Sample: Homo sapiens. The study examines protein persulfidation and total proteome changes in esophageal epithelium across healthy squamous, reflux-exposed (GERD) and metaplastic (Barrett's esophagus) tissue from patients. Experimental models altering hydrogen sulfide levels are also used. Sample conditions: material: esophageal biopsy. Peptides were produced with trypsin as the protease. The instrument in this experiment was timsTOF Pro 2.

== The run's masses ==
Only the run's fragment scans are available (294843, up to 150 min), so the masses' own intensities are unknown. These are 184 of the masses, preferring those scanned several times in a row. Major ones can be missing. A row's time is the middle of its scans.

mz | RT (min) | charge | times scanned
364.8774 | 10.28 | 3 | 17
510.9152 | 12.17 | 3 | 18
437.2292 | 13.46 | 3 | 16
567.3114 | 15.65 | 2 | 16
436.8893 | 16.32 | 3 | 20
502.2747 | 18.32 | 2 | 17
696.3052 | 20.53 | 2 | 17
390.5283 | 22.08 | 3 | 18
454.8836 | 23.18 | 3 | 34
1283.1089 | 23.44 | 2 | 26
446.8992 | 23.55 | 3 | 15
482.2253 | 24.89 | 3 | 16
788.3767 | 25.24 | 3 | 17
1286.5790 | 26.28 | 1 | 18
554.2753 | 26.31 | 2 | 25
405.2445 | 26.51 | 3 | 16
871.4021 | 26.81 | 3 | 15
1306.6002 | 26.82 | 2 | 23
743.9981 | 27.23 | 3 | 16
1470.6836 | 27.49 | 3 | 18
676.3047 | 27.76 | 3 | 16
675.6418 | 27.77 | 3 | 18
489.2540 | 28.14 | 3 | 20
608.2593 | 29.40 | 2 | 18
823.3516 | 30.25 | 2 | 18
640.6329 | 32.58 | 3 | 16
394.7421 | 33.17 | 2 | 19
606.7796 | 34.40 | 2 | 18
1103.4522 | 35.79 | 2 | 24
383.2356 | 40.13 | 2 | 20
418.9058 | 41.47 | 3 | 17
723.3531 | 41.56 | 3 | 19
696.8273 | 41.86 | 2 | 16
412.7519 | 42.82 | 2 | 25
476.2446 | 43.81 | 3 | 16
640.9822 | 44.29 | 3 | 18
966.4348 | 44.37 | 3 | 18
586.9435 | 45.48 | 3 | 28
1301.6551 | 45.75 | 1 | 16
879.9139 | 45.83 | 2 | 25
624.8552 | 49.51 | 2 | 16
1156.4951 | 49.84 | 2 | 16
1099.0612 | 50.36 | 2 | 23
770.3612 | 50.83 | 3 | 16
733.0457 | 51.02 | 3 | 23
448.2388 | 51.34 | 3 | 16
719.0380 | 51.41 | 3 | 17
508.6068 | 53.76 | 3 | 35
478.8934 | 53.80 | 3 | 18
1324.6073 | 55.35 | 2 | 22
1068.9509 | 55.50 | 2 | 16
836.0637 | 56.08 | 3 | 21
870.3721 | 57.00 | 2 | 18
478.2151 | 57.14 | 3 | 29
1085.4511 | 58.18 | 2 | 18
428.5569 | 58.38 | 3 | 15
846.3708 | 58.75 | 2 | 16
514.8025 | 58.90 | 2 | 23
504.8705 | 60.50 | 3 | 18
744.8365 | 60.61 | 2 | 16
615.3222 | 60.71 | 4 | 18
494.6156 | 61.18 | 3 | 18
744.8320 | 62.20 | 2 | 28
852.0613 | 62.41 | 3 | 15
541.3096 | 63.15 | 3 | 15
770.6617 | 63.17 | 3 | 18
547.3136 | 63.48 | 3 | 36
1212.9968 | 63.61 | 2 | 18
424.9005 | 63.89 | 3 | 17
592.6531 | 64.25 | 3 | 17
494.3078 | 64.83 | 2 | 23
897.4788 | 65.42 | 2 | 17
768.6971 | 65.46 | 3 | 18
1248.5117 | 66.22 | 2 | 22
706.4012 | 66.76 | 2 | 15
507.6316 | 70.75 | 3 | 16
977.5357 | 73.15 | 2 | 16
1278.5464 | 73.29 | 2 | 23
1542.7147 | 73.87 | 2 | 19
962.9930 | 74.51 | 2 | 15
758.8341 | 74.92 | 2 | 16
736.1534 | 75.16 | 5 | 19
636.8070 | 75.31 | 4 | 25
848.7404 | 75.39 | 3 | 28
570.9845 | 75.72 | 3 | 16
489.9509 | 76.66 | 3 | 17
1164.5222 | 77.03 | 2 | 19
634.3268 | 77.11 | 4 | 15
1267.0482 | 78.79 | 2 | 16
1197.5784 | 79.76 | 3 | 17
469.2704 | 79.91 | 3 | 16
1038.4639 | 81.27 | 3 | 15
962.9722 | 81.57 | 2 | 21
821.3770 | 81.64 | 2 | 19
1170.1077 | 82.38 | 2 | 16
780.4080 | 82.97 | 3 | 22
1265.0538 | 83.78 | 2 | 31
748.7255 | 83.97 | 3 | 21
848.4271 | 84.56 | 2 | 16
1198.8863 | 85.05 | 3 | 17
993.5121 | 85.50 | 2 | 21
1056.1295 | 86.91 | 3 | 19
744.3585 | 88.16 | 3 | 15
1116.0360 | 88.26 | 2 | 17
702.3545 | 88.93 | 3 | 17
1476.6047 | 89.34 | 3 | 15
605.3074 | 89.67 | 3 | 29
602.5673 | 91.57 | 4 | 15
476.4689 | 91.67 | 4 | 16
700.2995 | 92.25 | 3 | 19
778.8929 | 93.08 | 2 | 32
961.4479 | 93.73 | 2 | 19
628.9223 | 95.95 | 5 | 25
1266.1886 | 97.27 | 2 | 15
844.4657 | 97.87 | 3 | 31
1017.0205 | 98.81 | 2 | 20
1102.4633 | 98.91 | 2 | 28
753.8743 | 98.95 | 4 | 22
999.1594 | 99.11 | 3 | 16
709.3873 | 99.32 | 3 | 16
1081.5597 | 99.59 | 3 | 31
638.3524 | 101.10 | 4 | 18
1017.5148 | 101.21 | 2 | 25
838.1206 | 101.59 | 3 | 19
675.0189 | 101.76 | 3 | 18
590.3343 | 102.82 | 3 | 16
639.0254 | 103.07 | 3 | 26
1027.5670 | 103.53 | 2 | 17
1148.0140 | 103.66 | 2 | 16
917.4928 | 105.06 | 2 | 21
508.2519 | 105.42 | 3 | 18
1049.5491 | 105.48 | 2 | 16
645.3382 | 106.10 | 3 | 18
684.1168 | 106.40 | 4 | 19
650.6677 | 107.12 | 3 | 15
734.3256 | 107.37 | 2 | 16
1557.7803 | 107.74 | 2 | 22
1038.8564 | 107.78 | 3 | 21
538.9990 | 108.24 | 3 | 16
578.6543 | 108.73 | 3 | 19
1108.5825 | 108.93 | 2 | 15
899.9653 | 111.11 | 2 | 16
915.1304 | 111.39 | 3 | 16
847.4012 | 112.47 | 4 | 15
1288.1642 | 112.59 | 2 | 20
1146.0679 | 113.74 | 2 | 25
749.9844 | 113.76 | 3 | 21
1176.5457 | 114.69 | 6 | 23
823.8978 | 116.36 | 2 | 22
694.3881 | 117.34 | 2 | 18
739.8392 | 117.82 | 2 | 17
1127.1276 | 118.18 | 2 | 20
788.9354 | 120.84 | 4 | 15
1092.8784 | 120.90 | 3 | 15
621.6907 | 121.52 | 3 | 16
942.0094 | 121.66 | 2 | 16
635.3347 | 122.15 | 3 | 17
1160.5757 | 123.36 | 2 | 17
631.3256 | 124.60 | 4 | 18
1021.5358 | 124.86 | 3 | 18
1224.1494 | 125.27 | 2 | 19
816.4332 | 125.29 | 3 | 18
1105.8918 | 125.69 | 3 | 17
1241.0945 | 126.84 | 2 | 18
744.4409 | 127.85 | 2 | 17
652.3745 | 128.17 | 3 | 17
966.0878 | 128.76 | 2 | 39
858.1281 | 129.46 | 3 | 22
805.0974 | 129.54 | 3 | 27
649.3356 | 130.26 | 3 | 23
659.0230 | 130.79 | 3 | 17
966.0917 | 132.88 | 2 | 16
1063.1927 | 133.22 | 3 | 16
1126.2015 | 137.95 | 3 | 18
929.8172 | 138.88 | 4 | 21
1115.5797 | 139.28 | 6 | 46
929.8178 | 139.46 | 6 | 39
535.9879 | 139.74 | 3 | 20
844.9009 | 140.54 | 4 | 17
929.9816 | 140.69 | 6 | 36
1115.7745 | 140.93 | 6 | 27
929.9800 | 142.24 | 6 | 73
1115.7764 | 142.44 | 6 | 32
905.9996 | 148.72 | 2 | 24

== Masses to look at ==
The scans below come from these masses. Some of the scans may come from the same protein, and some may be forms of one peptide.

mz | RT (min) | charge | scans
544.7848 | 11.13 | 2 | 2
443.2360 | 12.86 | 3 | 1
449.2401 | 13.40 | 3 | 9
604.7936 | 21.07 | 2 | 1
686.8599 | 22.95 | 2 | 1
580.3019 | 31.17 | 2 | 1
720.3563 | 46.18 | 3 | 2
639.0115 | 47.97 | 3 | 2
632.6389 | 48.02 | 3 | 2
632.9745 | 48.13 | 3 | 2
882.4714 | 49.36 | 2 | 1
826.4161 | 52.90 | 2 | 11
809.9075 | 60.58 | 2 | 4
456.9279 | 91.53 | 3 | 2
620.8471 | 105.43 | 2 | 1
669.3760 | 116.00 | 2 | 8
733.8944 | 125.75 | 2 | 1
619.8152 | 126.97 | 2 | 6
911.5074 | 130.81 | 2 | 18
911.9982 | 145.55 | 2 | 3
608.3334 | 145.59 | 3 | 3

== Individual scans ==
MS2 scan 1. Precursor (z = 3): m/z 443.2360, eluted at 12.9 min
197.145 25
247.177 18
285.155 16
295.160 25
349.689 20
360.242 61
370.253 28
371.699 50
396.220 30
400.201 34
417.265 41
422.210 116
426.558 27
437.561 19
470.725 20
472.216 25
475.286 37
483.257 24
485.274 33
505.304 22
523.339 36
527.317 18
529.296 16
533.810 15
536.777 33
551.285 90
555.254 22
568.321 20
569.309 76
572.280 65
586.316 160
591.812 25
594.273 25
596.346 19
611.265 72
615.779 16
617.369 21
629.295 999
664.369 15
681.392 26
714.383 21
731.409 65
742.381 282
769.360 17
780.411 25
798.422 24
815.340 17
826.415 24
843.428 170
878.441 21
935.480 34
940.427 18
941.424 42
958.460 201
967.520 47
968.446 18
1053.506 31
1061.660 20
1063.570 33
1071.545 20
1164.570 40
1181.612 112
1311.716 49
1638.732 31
Fragment assignments: 360.242 y3, 572.280 y5, 629.295 y6, 742.381 y7, 371.699 y7^2, 843.428 y8, 958.460 y9, 1071.545 y10, 485.274 b4, 586.316 b5, 555.254 y5-NH3, 826.415 y8-NH3, 941.424 y9-NH3, 470.725 y9-H2O^2, 1181.612 y11-H2O, 285.155 b5-NH3^2, 681.392 b6-H2O, 437.561 precursor-NH3^3
Match: KQLDTLGN[Ammonia-loss]DKGR
Confidence in the match: 0.70
Next best: another sequence or form (0.30)

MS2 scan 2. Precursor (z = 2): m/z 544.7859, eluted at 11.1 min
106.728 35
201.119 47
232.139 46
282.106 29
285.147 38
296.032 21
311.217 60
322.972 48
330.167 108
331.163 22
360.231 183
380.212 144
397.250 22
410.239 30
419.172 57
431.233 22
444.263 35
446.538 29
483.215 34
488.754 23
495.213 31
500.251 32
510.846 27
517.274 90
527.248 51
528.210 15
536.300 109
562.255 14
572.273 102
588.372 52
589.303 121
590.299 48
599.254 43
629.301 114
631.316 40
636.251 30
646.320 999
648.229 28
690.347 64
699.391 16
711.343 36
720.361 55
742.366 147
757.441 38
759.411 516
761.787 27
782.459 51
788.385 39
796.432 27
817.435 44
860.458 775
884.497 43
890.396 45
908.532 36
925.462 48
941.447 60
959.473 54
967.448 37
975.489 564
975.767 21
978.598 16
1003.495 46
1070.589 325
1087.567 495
Fragment assignments: 232.139 y2, 360.231 y3, 589.303 y5, 646.320 y6, 759.411 y7, 380.212 y7^2, 860.458 y8, 975.489 y9, 330.167 b3, 572.273 y5-NH3, 629.301 y6-NH3, 711.343 b7-H2O
Match: LDTLGNDKGR
Confidence in the match: 0.99

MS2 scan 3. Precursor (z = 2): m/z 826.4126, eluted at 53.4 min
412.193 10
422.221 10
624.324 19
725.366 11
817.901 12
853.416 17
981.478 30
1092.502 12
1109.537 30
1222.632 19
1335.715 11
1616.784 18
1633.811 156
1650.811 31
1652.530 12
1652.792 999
Fragment assignments: 422.221 y4, 624.324 y6, 725.366 y7, 853.416 y8, 981.478 y9, 1109.537 y10, 1222.632 y11, 1335.715 y12, 1092.502 y10-NH3, 412.193 b3-H2O, 817.901 precursor-NH3^2
Match: W[Oxidation]NLLQQQTTTTSSK
Confidence in the match: 0.40
Next best: another sequence or form (0.60)

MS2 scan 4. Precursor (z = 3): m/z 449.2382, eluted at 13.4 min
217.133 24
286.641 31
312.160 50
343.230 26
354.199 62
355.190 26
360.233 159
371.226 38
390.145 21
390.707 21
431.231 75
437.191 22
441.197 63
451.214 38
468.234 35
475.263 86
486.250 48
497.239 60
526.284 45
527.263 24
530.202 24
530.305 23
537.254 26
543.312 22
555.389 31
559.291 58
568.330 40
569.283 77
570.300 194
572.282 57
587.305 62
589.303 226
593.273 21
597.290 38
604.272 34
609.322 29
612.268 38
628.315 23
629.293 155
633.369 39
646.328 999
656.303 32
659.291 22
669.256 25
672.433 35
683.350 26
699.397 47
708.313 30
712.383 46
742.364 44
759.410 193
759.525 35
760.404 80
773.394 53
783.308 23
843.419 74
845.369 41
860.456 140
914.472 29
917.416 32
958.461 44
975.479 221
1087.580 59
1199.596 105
Compared with scan 2, the neutral mass is about 257.14 Da heavier. Shared peaks include scan 2's y3, y5, y6, y7, y8 and y9. Shifted by that mass: scan 2's b3 to 587.305 (b5 here).
Fragment assignments: 360.233 y3, 475.263 y4, 589.303 y5, 646.328 y6, 759.410 y7, 860.456 y8, 975.479 y9, 371.226 b3, 486.250 b4, 587.305 b5, 572.282 y5-NH3, 286.641 y5-NH3^2, 628.315 y6-H2O, 629.293 y6-NH3, 843.419 y8-NH3, 958.461 y9-NH3, 1199.596 y11-H2O, 354.199 b3-NH3, 569.283 b5-H2O, 683.350 b6-NH3, 343.230 a3
Match: KQ[Deamidated]LDTLGNDKGR
Confidence in the match: 0.85
Next best: another sequence or form (0.15)

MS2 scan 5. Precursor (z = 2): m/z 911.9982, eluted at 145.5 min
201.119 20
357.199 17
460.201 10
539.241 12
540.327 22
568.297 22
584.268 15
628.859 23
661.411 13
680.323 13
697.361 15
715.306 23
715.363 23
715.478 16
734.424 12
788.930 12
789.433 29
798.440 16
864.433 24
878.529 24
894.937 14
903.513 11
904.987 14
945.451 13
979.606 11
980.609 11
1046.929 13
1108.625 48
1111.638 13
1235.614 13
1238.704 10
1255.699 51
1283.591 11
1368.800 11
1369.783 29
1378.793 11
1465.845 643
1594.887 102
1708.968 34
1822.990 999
Fragment assignments: 715.478 y6, 878.529 y7, 979.606 y8, 1108.625 y9, 1255.699 y10, 1368.800 y11, 1465.845 y12, 1594.887 y13, 568.297 b5, 715.363 b6, 945.451 b8, 788.930 y13-H2O^2, 789.433 y13-NH3^2, 697.361 b6-H2O, 1822.990 precursor, 980.609 y8 M+1
Match: N[Deamidated]LEPLFETYLSVLRK
Confidence in the match: 0.95

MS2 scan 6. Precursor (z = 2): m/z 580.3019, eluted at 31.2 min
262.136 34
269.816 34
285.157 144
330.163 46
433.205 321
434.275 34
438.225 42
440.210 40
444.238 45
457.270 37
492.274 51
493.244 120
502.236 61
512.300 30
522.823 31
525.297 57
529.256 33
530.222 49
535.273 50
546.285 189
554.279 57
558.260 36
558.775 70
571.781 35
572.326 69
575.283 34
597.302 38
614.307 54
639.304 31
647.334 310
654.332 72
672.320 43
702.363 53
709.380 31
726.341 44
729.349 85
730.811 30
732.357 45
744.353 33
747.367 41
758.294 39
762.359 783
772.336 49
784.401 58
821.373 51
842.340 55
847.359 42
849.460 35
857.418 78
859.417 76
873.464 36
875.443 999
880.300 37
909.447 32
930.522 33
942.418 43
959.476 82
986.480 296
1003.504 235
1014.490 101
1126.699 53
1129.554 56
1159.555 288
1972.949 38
Fragment assignments: 262.136 y2, 433.205 y4, 546.285 y5, 647.334 y6, 762.359 y7, 875.443 y8, 438.225 y8^2, 1003.504 y9, 285.157 b2, 614.307 b5, 529.256 y5-NH3, 744.353 y7-H2O, 986.480 y9-NH3, 493.244 y9-H2O^2, 709.380 b6-H2O, 571.781 precursor-NH3^2, 330.163 int LDT
Match: K[Formyl]QLDTLGNDK
Confidence in the match: 0.90

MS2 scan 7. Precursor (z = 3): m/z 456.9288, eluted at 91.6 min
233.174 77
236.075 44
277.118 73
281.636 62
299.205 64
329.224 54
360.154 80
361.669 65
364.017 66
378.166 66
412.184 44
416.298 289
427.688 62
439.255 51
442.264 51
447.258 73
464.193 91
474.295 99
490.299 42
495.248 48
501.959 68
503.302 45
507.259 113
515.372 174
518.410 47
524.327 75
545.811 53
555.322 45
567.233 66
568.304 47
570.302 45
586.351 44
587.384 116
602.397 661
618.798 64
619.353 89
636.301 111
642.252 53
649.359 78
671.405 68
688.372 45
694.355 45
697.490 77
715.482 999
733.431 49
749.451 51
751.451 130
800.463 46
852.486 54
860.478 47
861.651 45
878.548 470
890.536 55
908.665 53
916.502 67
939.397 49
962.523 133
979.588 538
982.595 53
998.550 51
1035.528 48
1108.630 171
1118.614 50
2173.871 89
Against scan 5, the neutral mass is about 454.22 Da lighter. Recurring here: that scan's y6, y7, y8 and y9.
Fragment assignments: 416.298 y3, 515.372 y4, 602.397 y5, 715.482 y6, 878.548 y7, 979.588 y8, 490.299 y8^2, 1108.630 y9, 545.811 y9-H2O^2, 619.353 y10-H2O^2, 636.301 b5-H2O, 277.118 int FE, 360.154 int FET-H2O, 378.166 int FET
Match: LFETYLSVLRK
Confidence in the match: 0.99

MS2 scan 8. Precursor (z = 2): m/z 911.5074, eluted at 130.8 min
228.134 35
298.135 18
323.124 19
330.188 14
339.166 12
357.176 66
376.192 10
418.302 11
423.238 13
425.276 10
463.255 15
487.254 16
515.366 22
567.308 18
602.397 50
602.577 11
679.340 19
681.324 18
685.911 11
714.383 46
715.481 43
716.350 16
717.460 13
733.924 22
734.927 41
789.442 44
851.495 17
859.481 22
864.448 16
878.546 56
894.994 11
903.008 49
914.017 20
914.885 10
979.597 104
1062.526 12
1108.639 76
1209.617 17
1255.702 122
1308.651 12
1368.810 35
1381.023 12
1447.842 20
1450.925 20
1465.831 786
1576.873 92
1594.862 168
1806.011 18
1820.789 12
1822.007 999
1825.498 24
Relative to scan 5, this peptide measures about 0.98 Da lighter. The peaks in common include that scan's y6, y7, y8, y9, y10, y12 and y13. Shifted by that mass: that scan's b5 to 567.308, b6 to 714.383.
Fragment assignments: 515.366 y4, 602.397 y5, 715.481 y6, 878.546 y7, 979.597 y8, 1108.639 y9, 1255.702 y10, 1465.831 y12, 1594.862 y13, 228.134 b2, 357.176 b3, 567.308 b5, 714.383 b6, 1447.842 y12-H2O, 1576.873 y13-H2O, 789.442 y13-NH3^2, 339.166 b3-H2O, 903.008 precursor-NH3^2, 1822.007 precursor, 463.255 int YLSV, 487.254 int EPLF
Match: NLEPLFETYLSVLRK
Confidence in the match: 0.99

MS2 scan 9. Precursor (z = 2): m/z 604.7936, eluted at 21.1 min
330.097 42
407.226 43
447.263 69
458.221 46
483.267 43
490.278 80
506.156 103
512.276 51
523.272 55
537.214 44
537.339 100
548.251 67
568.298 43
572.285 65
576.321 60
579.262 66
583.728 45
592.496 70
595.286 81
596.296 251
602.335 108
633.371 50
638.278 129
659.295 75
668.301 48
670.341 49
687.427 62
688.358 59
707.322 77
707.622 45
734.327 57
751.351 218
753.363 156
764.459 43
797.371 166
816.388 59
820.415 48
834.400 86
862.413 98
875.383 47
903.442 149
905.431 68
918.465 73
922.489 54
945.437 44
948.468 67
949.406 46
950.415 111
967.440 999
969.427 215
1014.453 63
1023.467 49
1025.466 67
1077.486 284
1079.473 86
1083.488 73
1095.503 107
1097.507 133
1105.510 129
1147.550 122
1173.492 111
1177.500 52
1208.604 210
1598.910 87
Fragment assignments: 638.278 y5, 751.351 y6, 967.440 y8, 1095.503 y9, 548.251 y9^2, 458.221 b4, 734.327 y6-NH3, 862.413 y7-H2O, 903.442 y8-CH4SO, 950.415 y8-NH3, 1077.486 y9-H2O
Match: LQSELKTM[Oxidation]QD
Confidence in the match: 0.55
Next best: another sequence or form (0.45)

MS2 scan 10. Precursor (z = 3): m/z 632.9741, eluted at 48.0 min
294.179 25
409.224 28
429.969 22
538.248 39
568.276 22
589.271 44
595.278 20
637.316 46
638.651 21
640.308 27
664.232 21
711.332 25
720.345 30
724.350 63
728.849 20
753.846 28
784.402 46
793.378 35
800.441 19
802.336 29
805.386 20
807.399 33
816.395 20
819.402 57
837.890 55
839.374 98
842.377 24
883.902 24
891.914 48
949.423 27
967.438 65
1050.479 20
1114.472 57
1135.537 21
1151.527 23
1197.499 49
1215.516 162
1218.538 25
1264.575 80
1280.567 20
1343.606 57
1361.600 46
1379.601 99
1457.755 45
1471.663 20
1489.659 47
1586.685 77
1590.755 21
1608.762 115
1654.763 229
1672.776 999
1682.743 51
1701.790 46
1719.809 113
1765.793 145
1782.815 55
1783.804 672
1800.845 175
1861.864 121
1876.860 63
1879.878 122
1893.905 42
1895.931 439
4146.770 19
Fragment assignments: 294.179 y2, 538.248 y4, 637.316 y5, 724.350 y6, 839.374 y7, 967.438 y8, 1114.472 y9, 1215.516 y10, 1343.606 y11, 728.849 y12^2, 793.378 y13^2, 1672.776 y14, 1783.804 y15, 949.423 y8-H2O, 1197.499 y10-H2O, 720.345 y12-NH3^2, 1608.762 y14-CH4SO, 1654.763 y14-H2O, 1719.809 y15-CH4SO, 1765.793 y15-H2O, 883.902 y15-NH3^2, 1471.663 b13-NH3, 1586.685 b14-NH3
Match: LQ[Ammonia-loss]SELKTM[Oxidation]QDSVEDFK
Confidence in the match: 0.40
Next best: another sequence or form (0.60)

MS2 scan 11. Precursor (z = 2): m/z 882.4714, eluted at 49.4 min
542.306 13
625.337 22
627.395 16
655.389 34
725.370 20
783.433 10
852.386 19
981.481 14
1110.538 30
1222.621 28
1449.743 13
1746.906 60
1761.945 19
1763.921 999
Fragment assignments: 725.370 y7, 981.481 y9, 1222.621 y11, 1449.743 y13, 542.306 b4, 655.389 b5, 627.395 a5, 1763.921 precursor
Match: KWNLLQQQTTTTSSK
Confidence in the match: 0.90

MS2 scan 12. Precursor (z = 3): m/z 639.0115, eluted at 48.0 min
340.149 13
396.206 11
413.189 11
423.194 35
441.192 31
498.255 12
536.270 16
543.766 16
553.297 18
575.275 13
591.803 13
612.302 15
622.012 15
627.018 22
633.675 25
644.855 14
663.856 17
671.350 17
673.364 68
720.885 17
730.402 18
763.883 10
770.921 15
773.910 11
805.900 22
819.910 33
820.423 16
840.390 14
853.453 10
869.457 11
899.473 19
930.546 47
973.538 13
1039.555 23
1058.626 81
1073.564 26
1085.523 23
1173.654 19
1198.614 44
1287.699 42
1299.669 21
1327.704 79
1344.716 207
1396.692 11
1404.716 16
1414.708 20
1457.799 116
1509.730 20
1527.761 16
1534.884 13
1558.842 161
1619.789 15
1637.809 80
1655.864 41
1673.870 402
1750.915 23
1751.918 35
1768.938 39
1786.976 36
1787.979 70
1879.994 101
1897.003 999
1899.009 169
Fragment assignments: 930.546 y8, 1058.626 y9, 1173.654 y10, 1287.699 y11, 1344.716 y12, 1457.799 y13, 1558.842 y14, 1673.870 y15, 1786.976 y16, 1198.614 b11, 1768.938 b16, 1327.704 y12-NH3, 663.856 y12-H2O^2, 720.885 y13-NH3^2, 770.921 y14-H2O^2, 340.149 b3-NH3, 441.192 b4-NH3, 553.297 b5-H2O, 1637.809 b15-H2O, 819.910 b15-NH3^2, 1750.915 b16-H2O, 1751.918 b16-NH3, 1787.979 y16 M+1
Match: QLDTLGNDKGRLQSELK
Confidence in the match: 0.99

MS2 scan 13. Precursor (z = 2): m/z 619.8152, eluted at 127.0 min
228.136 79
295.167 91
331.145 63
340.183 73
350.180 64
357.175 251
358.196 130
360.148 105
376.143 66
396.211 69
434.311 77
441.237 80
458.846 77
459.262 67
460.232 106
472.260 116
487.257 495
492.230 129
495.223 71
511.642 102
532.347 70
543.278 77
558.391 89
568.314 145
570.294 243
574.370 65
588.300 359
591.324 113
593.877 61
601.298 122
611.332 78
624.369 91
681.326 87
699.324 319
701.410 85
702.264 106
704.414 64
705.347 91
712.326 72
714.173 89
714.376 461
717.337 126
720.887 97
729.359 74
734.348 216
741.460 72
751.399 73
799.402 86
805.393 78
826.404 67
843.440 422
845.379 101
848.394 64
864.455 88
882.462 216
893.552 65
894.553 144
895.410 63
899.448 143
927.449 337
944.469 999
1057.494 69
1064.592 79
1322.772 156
Against scan 8, the neutral mass is about 583.38 Da lighter. The peaks in common include that scan's b2, b3 and b6. Shifted by that mass: scan 8's y7 to 295.167 (y2 here), y8 to 396.211 (y3 here), y12 to 882.462 (y7 here).
Fragment assignments: 295.167 y2, 396.211 y3, 882.462 y7, 228.136 b2, 357.175 b3, 714.376 b6, 843.440 b7, 944.469 b8, 864.455 y7-H2O, 826.404 b7-NH3, 927.449 b8-NH3, 487.257 int EPLF, 588.300 int PLFET
Match: NLEPLFETYL
Confidence in the match: 0.95

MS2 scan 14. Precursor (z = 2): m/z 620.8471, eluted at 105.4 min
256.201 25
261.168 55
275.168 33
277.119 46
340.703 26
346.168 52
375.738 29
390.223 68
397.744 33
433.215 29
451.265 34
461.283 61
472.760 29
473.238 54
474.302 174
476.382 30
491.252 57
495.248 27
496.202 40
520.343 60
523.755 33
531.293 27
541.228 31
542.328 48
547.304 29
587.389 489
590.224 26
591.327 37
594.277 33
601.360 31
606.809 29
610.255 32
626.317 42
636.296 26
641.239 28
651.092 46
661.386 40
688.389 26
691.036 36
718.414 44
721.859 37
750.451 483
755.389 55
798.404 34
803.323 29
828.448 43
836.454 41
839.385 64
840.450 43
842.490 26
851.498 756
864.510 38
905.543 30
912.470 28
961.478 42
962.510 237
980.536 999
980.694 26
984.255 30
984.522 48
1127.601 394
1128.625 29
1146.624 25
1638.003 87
Against scan 7, the neutral mass is about 128.08 Da lighter. Shifted by that mass: scan 7's y5 to 474.302 (y4 here), y6 to 587.389 (y5 here), y7 to 750.451 (y6 here), y8 to 851.498 (y7 here), y9 to 980.536 (y8 here).
Fragment assignments: 474.302 y4, 587.389 y5, 750.451 y6, 851.498 y7, 980.536 y8, 1127.601 y9, 491.252 b4, 473.238 b4-H2O, 636.296 b5-H2O, 277.119 int FE, 541.228 int FETY
Match: LFETYLSVLR
Confidence in the match: 0.99

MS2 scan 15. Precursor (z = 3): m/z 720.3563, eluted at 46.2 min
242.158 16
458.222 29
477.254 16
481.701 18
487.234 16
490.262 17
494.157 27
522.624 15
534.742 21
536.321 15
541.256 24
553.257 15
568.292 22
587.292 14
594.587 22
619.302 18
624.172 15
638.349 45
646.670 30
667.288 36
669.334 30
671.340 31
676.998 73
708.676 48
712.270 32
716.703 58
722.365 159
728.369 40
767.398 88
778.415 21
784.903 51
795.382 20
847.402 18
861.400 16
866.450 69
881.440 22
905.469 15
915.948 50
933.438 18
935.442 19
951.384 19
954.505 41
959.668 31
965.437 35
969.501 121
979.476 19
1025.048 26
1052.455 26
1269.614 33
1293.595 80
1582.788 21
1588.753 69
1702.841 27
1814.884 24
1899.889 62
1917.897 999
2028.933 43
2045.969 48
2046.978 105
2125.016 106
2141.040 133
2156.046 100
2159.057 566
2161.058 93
Fragment assignments: 638.349 y5, 767.398 y6, 866.450 y7, 477.254 y8^2, 1588.753 y13, 915.948 y15^2, 1917.897 y16, 2045.969 y17, 458.222 b4, 1293.595 b11, 1899.889 y16-H2O, 2028.933 y17-NH3, 2159.057 precursor, 494.157 int M[Dioxidation]QDS, 2046.978 y17 M+1
Match: LQSELKTM[Dioxidation]QDSVEDFKTK
Confidence in the match: 0.85
Next best: another sequence or form (0.15)

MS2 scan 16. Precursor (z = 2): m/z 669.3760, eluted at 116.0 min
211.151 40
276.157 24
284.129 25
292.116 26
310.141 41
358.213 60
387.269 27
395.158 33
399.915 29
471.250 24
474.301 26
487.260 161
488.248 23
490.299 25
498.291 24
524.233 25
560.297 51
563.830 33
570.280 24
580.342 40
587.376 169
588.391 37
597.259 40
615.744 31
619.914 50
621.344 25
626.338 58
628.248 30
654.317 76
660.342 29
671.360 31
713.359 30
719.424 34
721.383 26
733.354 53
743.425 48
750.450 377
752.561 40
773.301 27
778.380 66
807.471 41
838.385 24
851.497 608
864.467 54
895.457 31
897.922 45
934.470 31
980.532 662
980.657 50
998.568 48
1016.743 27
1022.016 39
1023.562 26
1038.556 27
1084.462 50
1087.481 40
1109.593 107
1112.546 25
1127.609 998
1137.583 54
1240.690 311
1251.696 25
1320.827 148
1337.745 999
Against scan 14, this peptide measures about 97.06 Da heavier. Shared peaks include scan 14's y4, y5, y6, y7, y8 and y9.
Fragment assignments: 387.269 y3, 474.301 y4, 587.376 y5, 750.450 y6, 851.497 y7, 980.532 y8, 1127.609 y9, 1240.690 y10, 358.213 b3, 487.260 b4, 864.467 b7, 1109.593 y9-H2O, 733.354 b6-H2O, 1337.745 precursor
Match: PLFETYLSVLR
Confidence in the match: 0.99

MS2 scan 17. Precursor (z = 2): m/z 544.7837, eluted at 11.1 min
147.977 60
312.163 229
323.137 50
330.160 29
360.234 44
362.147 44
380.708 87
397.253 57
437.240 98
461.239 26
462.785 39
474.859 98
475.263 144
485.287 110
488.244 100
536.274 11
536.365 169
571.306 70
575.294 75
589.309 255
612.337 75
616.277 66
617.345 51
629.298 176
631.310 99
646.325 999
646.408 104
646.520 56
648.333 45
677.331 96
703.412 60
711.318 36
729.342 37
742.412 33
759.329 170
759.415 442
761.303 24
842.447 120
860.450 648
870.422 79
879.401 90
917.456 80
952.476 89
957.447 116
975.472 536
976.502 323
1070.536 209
The same precursor as scan 2 and at about the same time. The peaks in common include that scan's b3, y3, y5, y6, y7, y8 and y9.
Fragment assignments: 360.234 y3, 475.263 y4, 589.309 y5, 646.325 y6, 759.415 y7, 860.450 y8, 975.472 y9, 488.244 y9^2, 330.160 b3, 729.342 b7, 571.306 y5-H2O, 629.298 y6-NH3, 842.447 y8-H2O, 711.318 b7-H2O, 536.274 precursor-NH3^2
Match: LDTLGNDKGR
Confidence in the match: 0.99

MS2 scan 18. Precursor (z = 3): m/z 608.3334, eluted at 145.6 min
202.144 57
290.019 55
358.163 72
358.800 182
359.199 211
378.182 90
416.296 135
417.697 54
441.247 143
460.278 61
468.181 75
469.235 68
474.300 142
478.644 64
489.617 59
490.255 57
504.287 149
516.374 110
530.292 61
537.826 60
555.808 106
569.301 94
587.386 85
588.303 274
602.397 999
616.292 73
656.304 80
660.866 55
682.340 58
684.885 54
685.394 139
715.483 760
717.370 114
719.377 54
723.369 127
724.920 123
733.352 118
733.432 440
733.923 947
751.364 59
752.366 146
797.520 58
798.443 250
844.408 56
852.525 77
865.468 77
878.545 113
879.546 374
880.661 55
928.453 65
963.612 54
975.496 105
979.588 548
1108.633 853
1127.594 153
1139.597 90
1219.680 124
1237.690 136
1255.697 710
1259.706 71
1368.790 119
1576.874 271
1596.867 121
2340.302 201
Same neutral mass as scan 5, in a different charge state and at about the same time. Recurring here: scan 5's y6, y7, y8, y9, y10 and y11.
Fragment assignments: 416.296 y3, 602.397 y5, 715.483 y6, 878.545 y7, 979.588 y8, 1108.633 y9, 1255.697 y10, 1368.790 y11, 684.885 y11^2, 733.432 y12^2, 358.163 b3, 844.408 b7, 1237.690 y10-H2O, 724.920 y12-NH3^2, 1576.874 y13-H2O, 588.303 int PLFET, 751.364 int PLFETY
Match: N[Deamidated]LEPLFETYLSVLRK
Confidence in the match: 0.70
Next best: another sequence or form (0.30)

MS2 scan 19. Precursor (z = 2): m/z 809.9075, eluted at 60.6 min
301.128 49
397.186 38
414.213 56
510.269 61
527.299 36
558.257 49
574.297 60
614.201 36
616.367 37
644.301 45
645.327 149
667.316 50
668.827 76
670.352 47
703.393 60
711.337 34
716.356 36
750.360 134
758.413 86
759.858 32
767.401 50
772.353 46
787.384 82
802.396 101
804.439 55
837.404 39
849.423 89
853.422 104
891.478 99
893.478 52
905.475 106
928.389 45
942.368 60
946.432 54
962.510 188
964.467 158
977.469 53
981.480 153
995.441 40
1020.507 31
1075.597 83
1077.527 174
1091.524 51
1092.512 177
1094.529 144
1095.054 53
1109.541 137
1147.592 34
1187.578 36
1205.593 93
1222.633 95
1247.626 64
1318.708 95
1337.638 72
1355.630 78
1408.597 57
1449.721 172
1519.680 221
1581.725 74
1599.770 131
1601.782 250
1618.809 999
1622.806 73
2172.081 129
Fragment assignments: none made
Match: no reliable match

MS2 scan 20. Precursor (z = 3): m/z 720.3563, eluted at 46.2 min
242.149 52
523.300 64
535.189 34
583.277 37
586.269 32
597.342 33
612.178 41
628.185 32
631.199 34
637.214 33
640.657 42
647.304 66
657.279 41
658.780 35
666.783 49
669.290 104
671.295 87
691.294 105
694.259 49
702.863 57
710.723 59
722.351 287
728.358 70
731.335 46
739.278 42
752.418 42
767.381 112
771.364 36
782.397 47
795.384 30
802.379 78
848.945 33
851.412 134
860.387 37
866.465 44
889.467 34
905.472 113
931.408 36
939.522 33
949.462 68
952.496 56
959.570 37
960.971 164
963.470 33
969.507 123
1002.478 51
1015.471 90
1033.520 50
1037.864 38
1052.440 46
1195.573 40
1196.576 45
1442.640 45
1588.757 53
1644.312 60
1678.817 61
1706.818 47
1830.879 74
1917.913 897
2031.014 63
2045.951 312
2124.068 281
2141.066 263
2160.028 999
Fragment assignments: 767.381 y6, 866.465 y7, 1196.576 y10, 1588.757 y13, 851.412 y14^2, 1830.879 y15, 1917.913 y16, 2045.951 y17, 242.149 b2, 963.470 b8, 647.304 b11^2, 671.295 y11-H2O^2, 1442.640 y12-H2O
Match: LQSELKTM[Dioxidation]QDSVEDFKTK
Confidence in the match: 0.40
Next best: another sequence or form (0.60)

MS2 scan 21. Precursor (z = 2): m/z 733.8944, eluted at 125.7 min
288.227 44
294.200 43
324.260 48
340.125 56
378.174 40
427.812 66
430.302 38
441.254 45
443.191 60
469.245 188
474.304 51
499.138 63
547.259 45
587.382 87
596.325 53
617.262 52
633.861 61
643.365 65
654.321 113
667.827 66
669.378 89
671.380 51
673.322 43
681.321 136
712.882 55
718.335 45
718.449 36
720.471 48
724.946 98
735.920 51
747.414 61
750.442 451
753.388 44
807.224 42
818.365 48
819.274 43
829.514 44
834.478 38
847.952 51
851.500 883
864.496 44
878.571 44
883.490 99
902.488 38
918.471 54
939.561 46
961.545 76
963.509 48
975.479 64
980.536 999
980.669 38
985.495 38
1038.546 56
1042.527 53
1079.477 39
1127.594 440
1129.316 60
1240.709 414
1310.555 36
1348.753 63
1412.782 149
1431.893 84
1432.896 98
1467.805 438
Compared with scan 16, the neutral mass is about 129.04 Da heavier. Shared peaks include scan 16's y4, y5, y6, y7, y8, y9 and y10.
Fragment assignments: 474.304 y4, 587.382 y5, 750.442 y6, 851.500 y7, 980.536 y8, 1127.594 y9, 1240.709 y10, 669.378 y11^2, 834.478 y7-NH3, 963.509 y8-NH3, 469.245 b4-H2O, 975.479 b8-H2O
Match: EPLFETYLSVLR
Confidence in the match: 0.99

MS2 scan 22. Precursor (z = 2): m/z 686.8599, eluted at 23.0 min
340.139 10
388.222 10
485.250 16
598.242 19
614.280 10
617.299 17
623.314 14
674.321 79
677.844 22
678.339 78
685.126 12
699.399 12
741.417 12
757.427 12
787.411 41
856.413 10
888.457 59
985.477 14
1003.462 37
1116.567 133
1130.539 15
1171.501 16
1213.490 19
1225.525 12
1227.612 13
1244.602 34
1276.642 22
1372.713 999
Fragment assignments: 617.299 y5, 674.321 y6, 787.411 y7, 888.457 y8, 1003.462 y9, 1116.567 y10, 1244.602 y11, 699.399 b6, 985.477 b9, 485.250 y4-H2O, 1227.612 y11-NH3, 677.844 precursor-H2O^2, 678.339 precursor-NH3^2, 1372.713 precursor
Match: KQLDTLGNDK[Formyl]GR
Confidence in the match: 0.90

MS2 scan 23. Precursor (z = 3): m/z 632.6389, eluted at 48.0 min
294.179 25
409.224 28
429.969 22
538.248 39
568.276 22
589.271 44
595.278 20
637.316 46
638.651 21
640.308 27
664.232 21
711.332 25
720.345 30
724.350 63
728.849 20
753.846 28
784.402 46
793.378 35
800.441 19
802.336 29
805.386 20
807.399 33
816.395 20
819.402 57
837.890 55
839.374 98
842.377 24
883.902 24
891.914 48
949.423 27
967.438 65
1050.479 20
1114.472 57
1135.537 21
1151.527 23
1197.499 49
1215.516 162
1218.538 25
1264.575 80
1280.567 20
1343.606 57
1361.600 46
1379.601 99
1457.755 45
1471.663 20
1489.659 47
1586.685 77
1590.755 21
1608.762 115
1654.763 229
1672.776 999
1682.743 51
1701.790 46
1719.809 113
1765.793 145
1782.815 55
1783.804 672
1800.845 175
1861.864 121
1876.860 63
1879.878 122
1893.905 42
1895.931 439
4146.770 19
Fragment assignments: none made
Match: no peptide assigned

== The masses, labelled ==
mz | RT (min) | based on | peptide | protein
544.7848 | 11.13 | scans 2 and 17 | LDTLGNDKGR | KRT4 (or a close relative), a contaminant
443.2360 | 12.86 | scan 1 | KQLDTLGN[Ammonia-loss]DKGR (uncertain) | KRT4 (or a close relative), a contaminant, if the peptide is right
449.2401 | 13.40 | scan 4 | KQ[Deamidated]LDTLGNDKGR | KRT4 (or a close relative), a contaminant
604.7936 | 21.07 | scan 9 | LQSELKTM[Oxidation]QD (uncertain) | KRT4 (or a close relative), a contaminant, if the peptide is right
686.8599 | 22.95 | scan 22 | KQLDTLGNDK[Formyl]GR | KRT4 (or a close relative), a contaminant
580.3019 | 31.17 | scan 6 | K[Formyl]QLDTLGNDK | KRT4 (or a close relative), a contaminant
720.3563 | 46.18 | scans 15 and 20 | LQSELKTM[Dioxidation]QDSVEDFKTK | KRT4 (or a close relative), a contaminant
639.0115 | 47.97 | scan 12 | QLDTLGNDKGRLQSELK | KRT4 (or a close relative), a contaminant
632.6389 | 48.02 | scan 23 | unassigned | -
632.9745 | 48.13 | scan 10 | LQ[Ammonia-loss]SELKTM[Oxidation]QDSVEDFK (only a guess) | KRT4 (or a close relative), a contaminant, if the peptide is right
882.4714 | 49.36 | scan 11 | KWNLLQQQTTTTSSK | KRT4 (or a close relative), a contaminant
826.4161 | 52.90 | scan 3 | W[Oxidation]NLLQQQTTTTSSK (only a guess) | KRT4 (or a close relative), a contaminant, if the peptide is right
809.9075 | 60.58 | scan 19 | unassigned | -
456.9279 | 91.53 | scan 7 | LFETYLSVLRK | KRT4 (or a close relative), a contaminant
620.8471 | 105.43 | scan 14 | LFETYLSVLR | KRT4 (or a close relative), a contaminant
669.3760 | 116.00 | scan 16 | PLFETYLSVLR | KRT4 (or a close relative), a contaminant
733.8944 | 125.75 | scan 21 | EPLFETYLSVLR | KRT4 (or a close relative), a contaminant
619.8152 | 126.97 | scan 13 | NLEPLFETYL | KRT4 (or a close relative), a contaminant
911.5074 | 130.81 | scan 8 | NLEPLFETYLSVLRK | KRT4 (or a close relative), a contaminant
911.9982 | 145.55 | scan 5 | N[Deamidated]LEPLFETYLSVLRK | KRT4 (or a close relative), a contaminant
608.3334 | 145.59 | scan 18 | N[Deamidated]LEPLFETYLSVLRK (uncertain) | KRT4 (or a close relative), a contaminant, if the peptide is right

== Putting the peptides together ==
- Scans 2, 4, 5, 6, 7, 8, 11, 12, 13, 14, 15, 16, 17, 21 and 22: 12 peptides of Keratin, type II cytoskeletal 4 (KRT4, P19013), a common contaminant. These scans cover residues 168-226 of its 520 residues. Scans 1, 3, 9, 10, 18 and 20 may belong here too.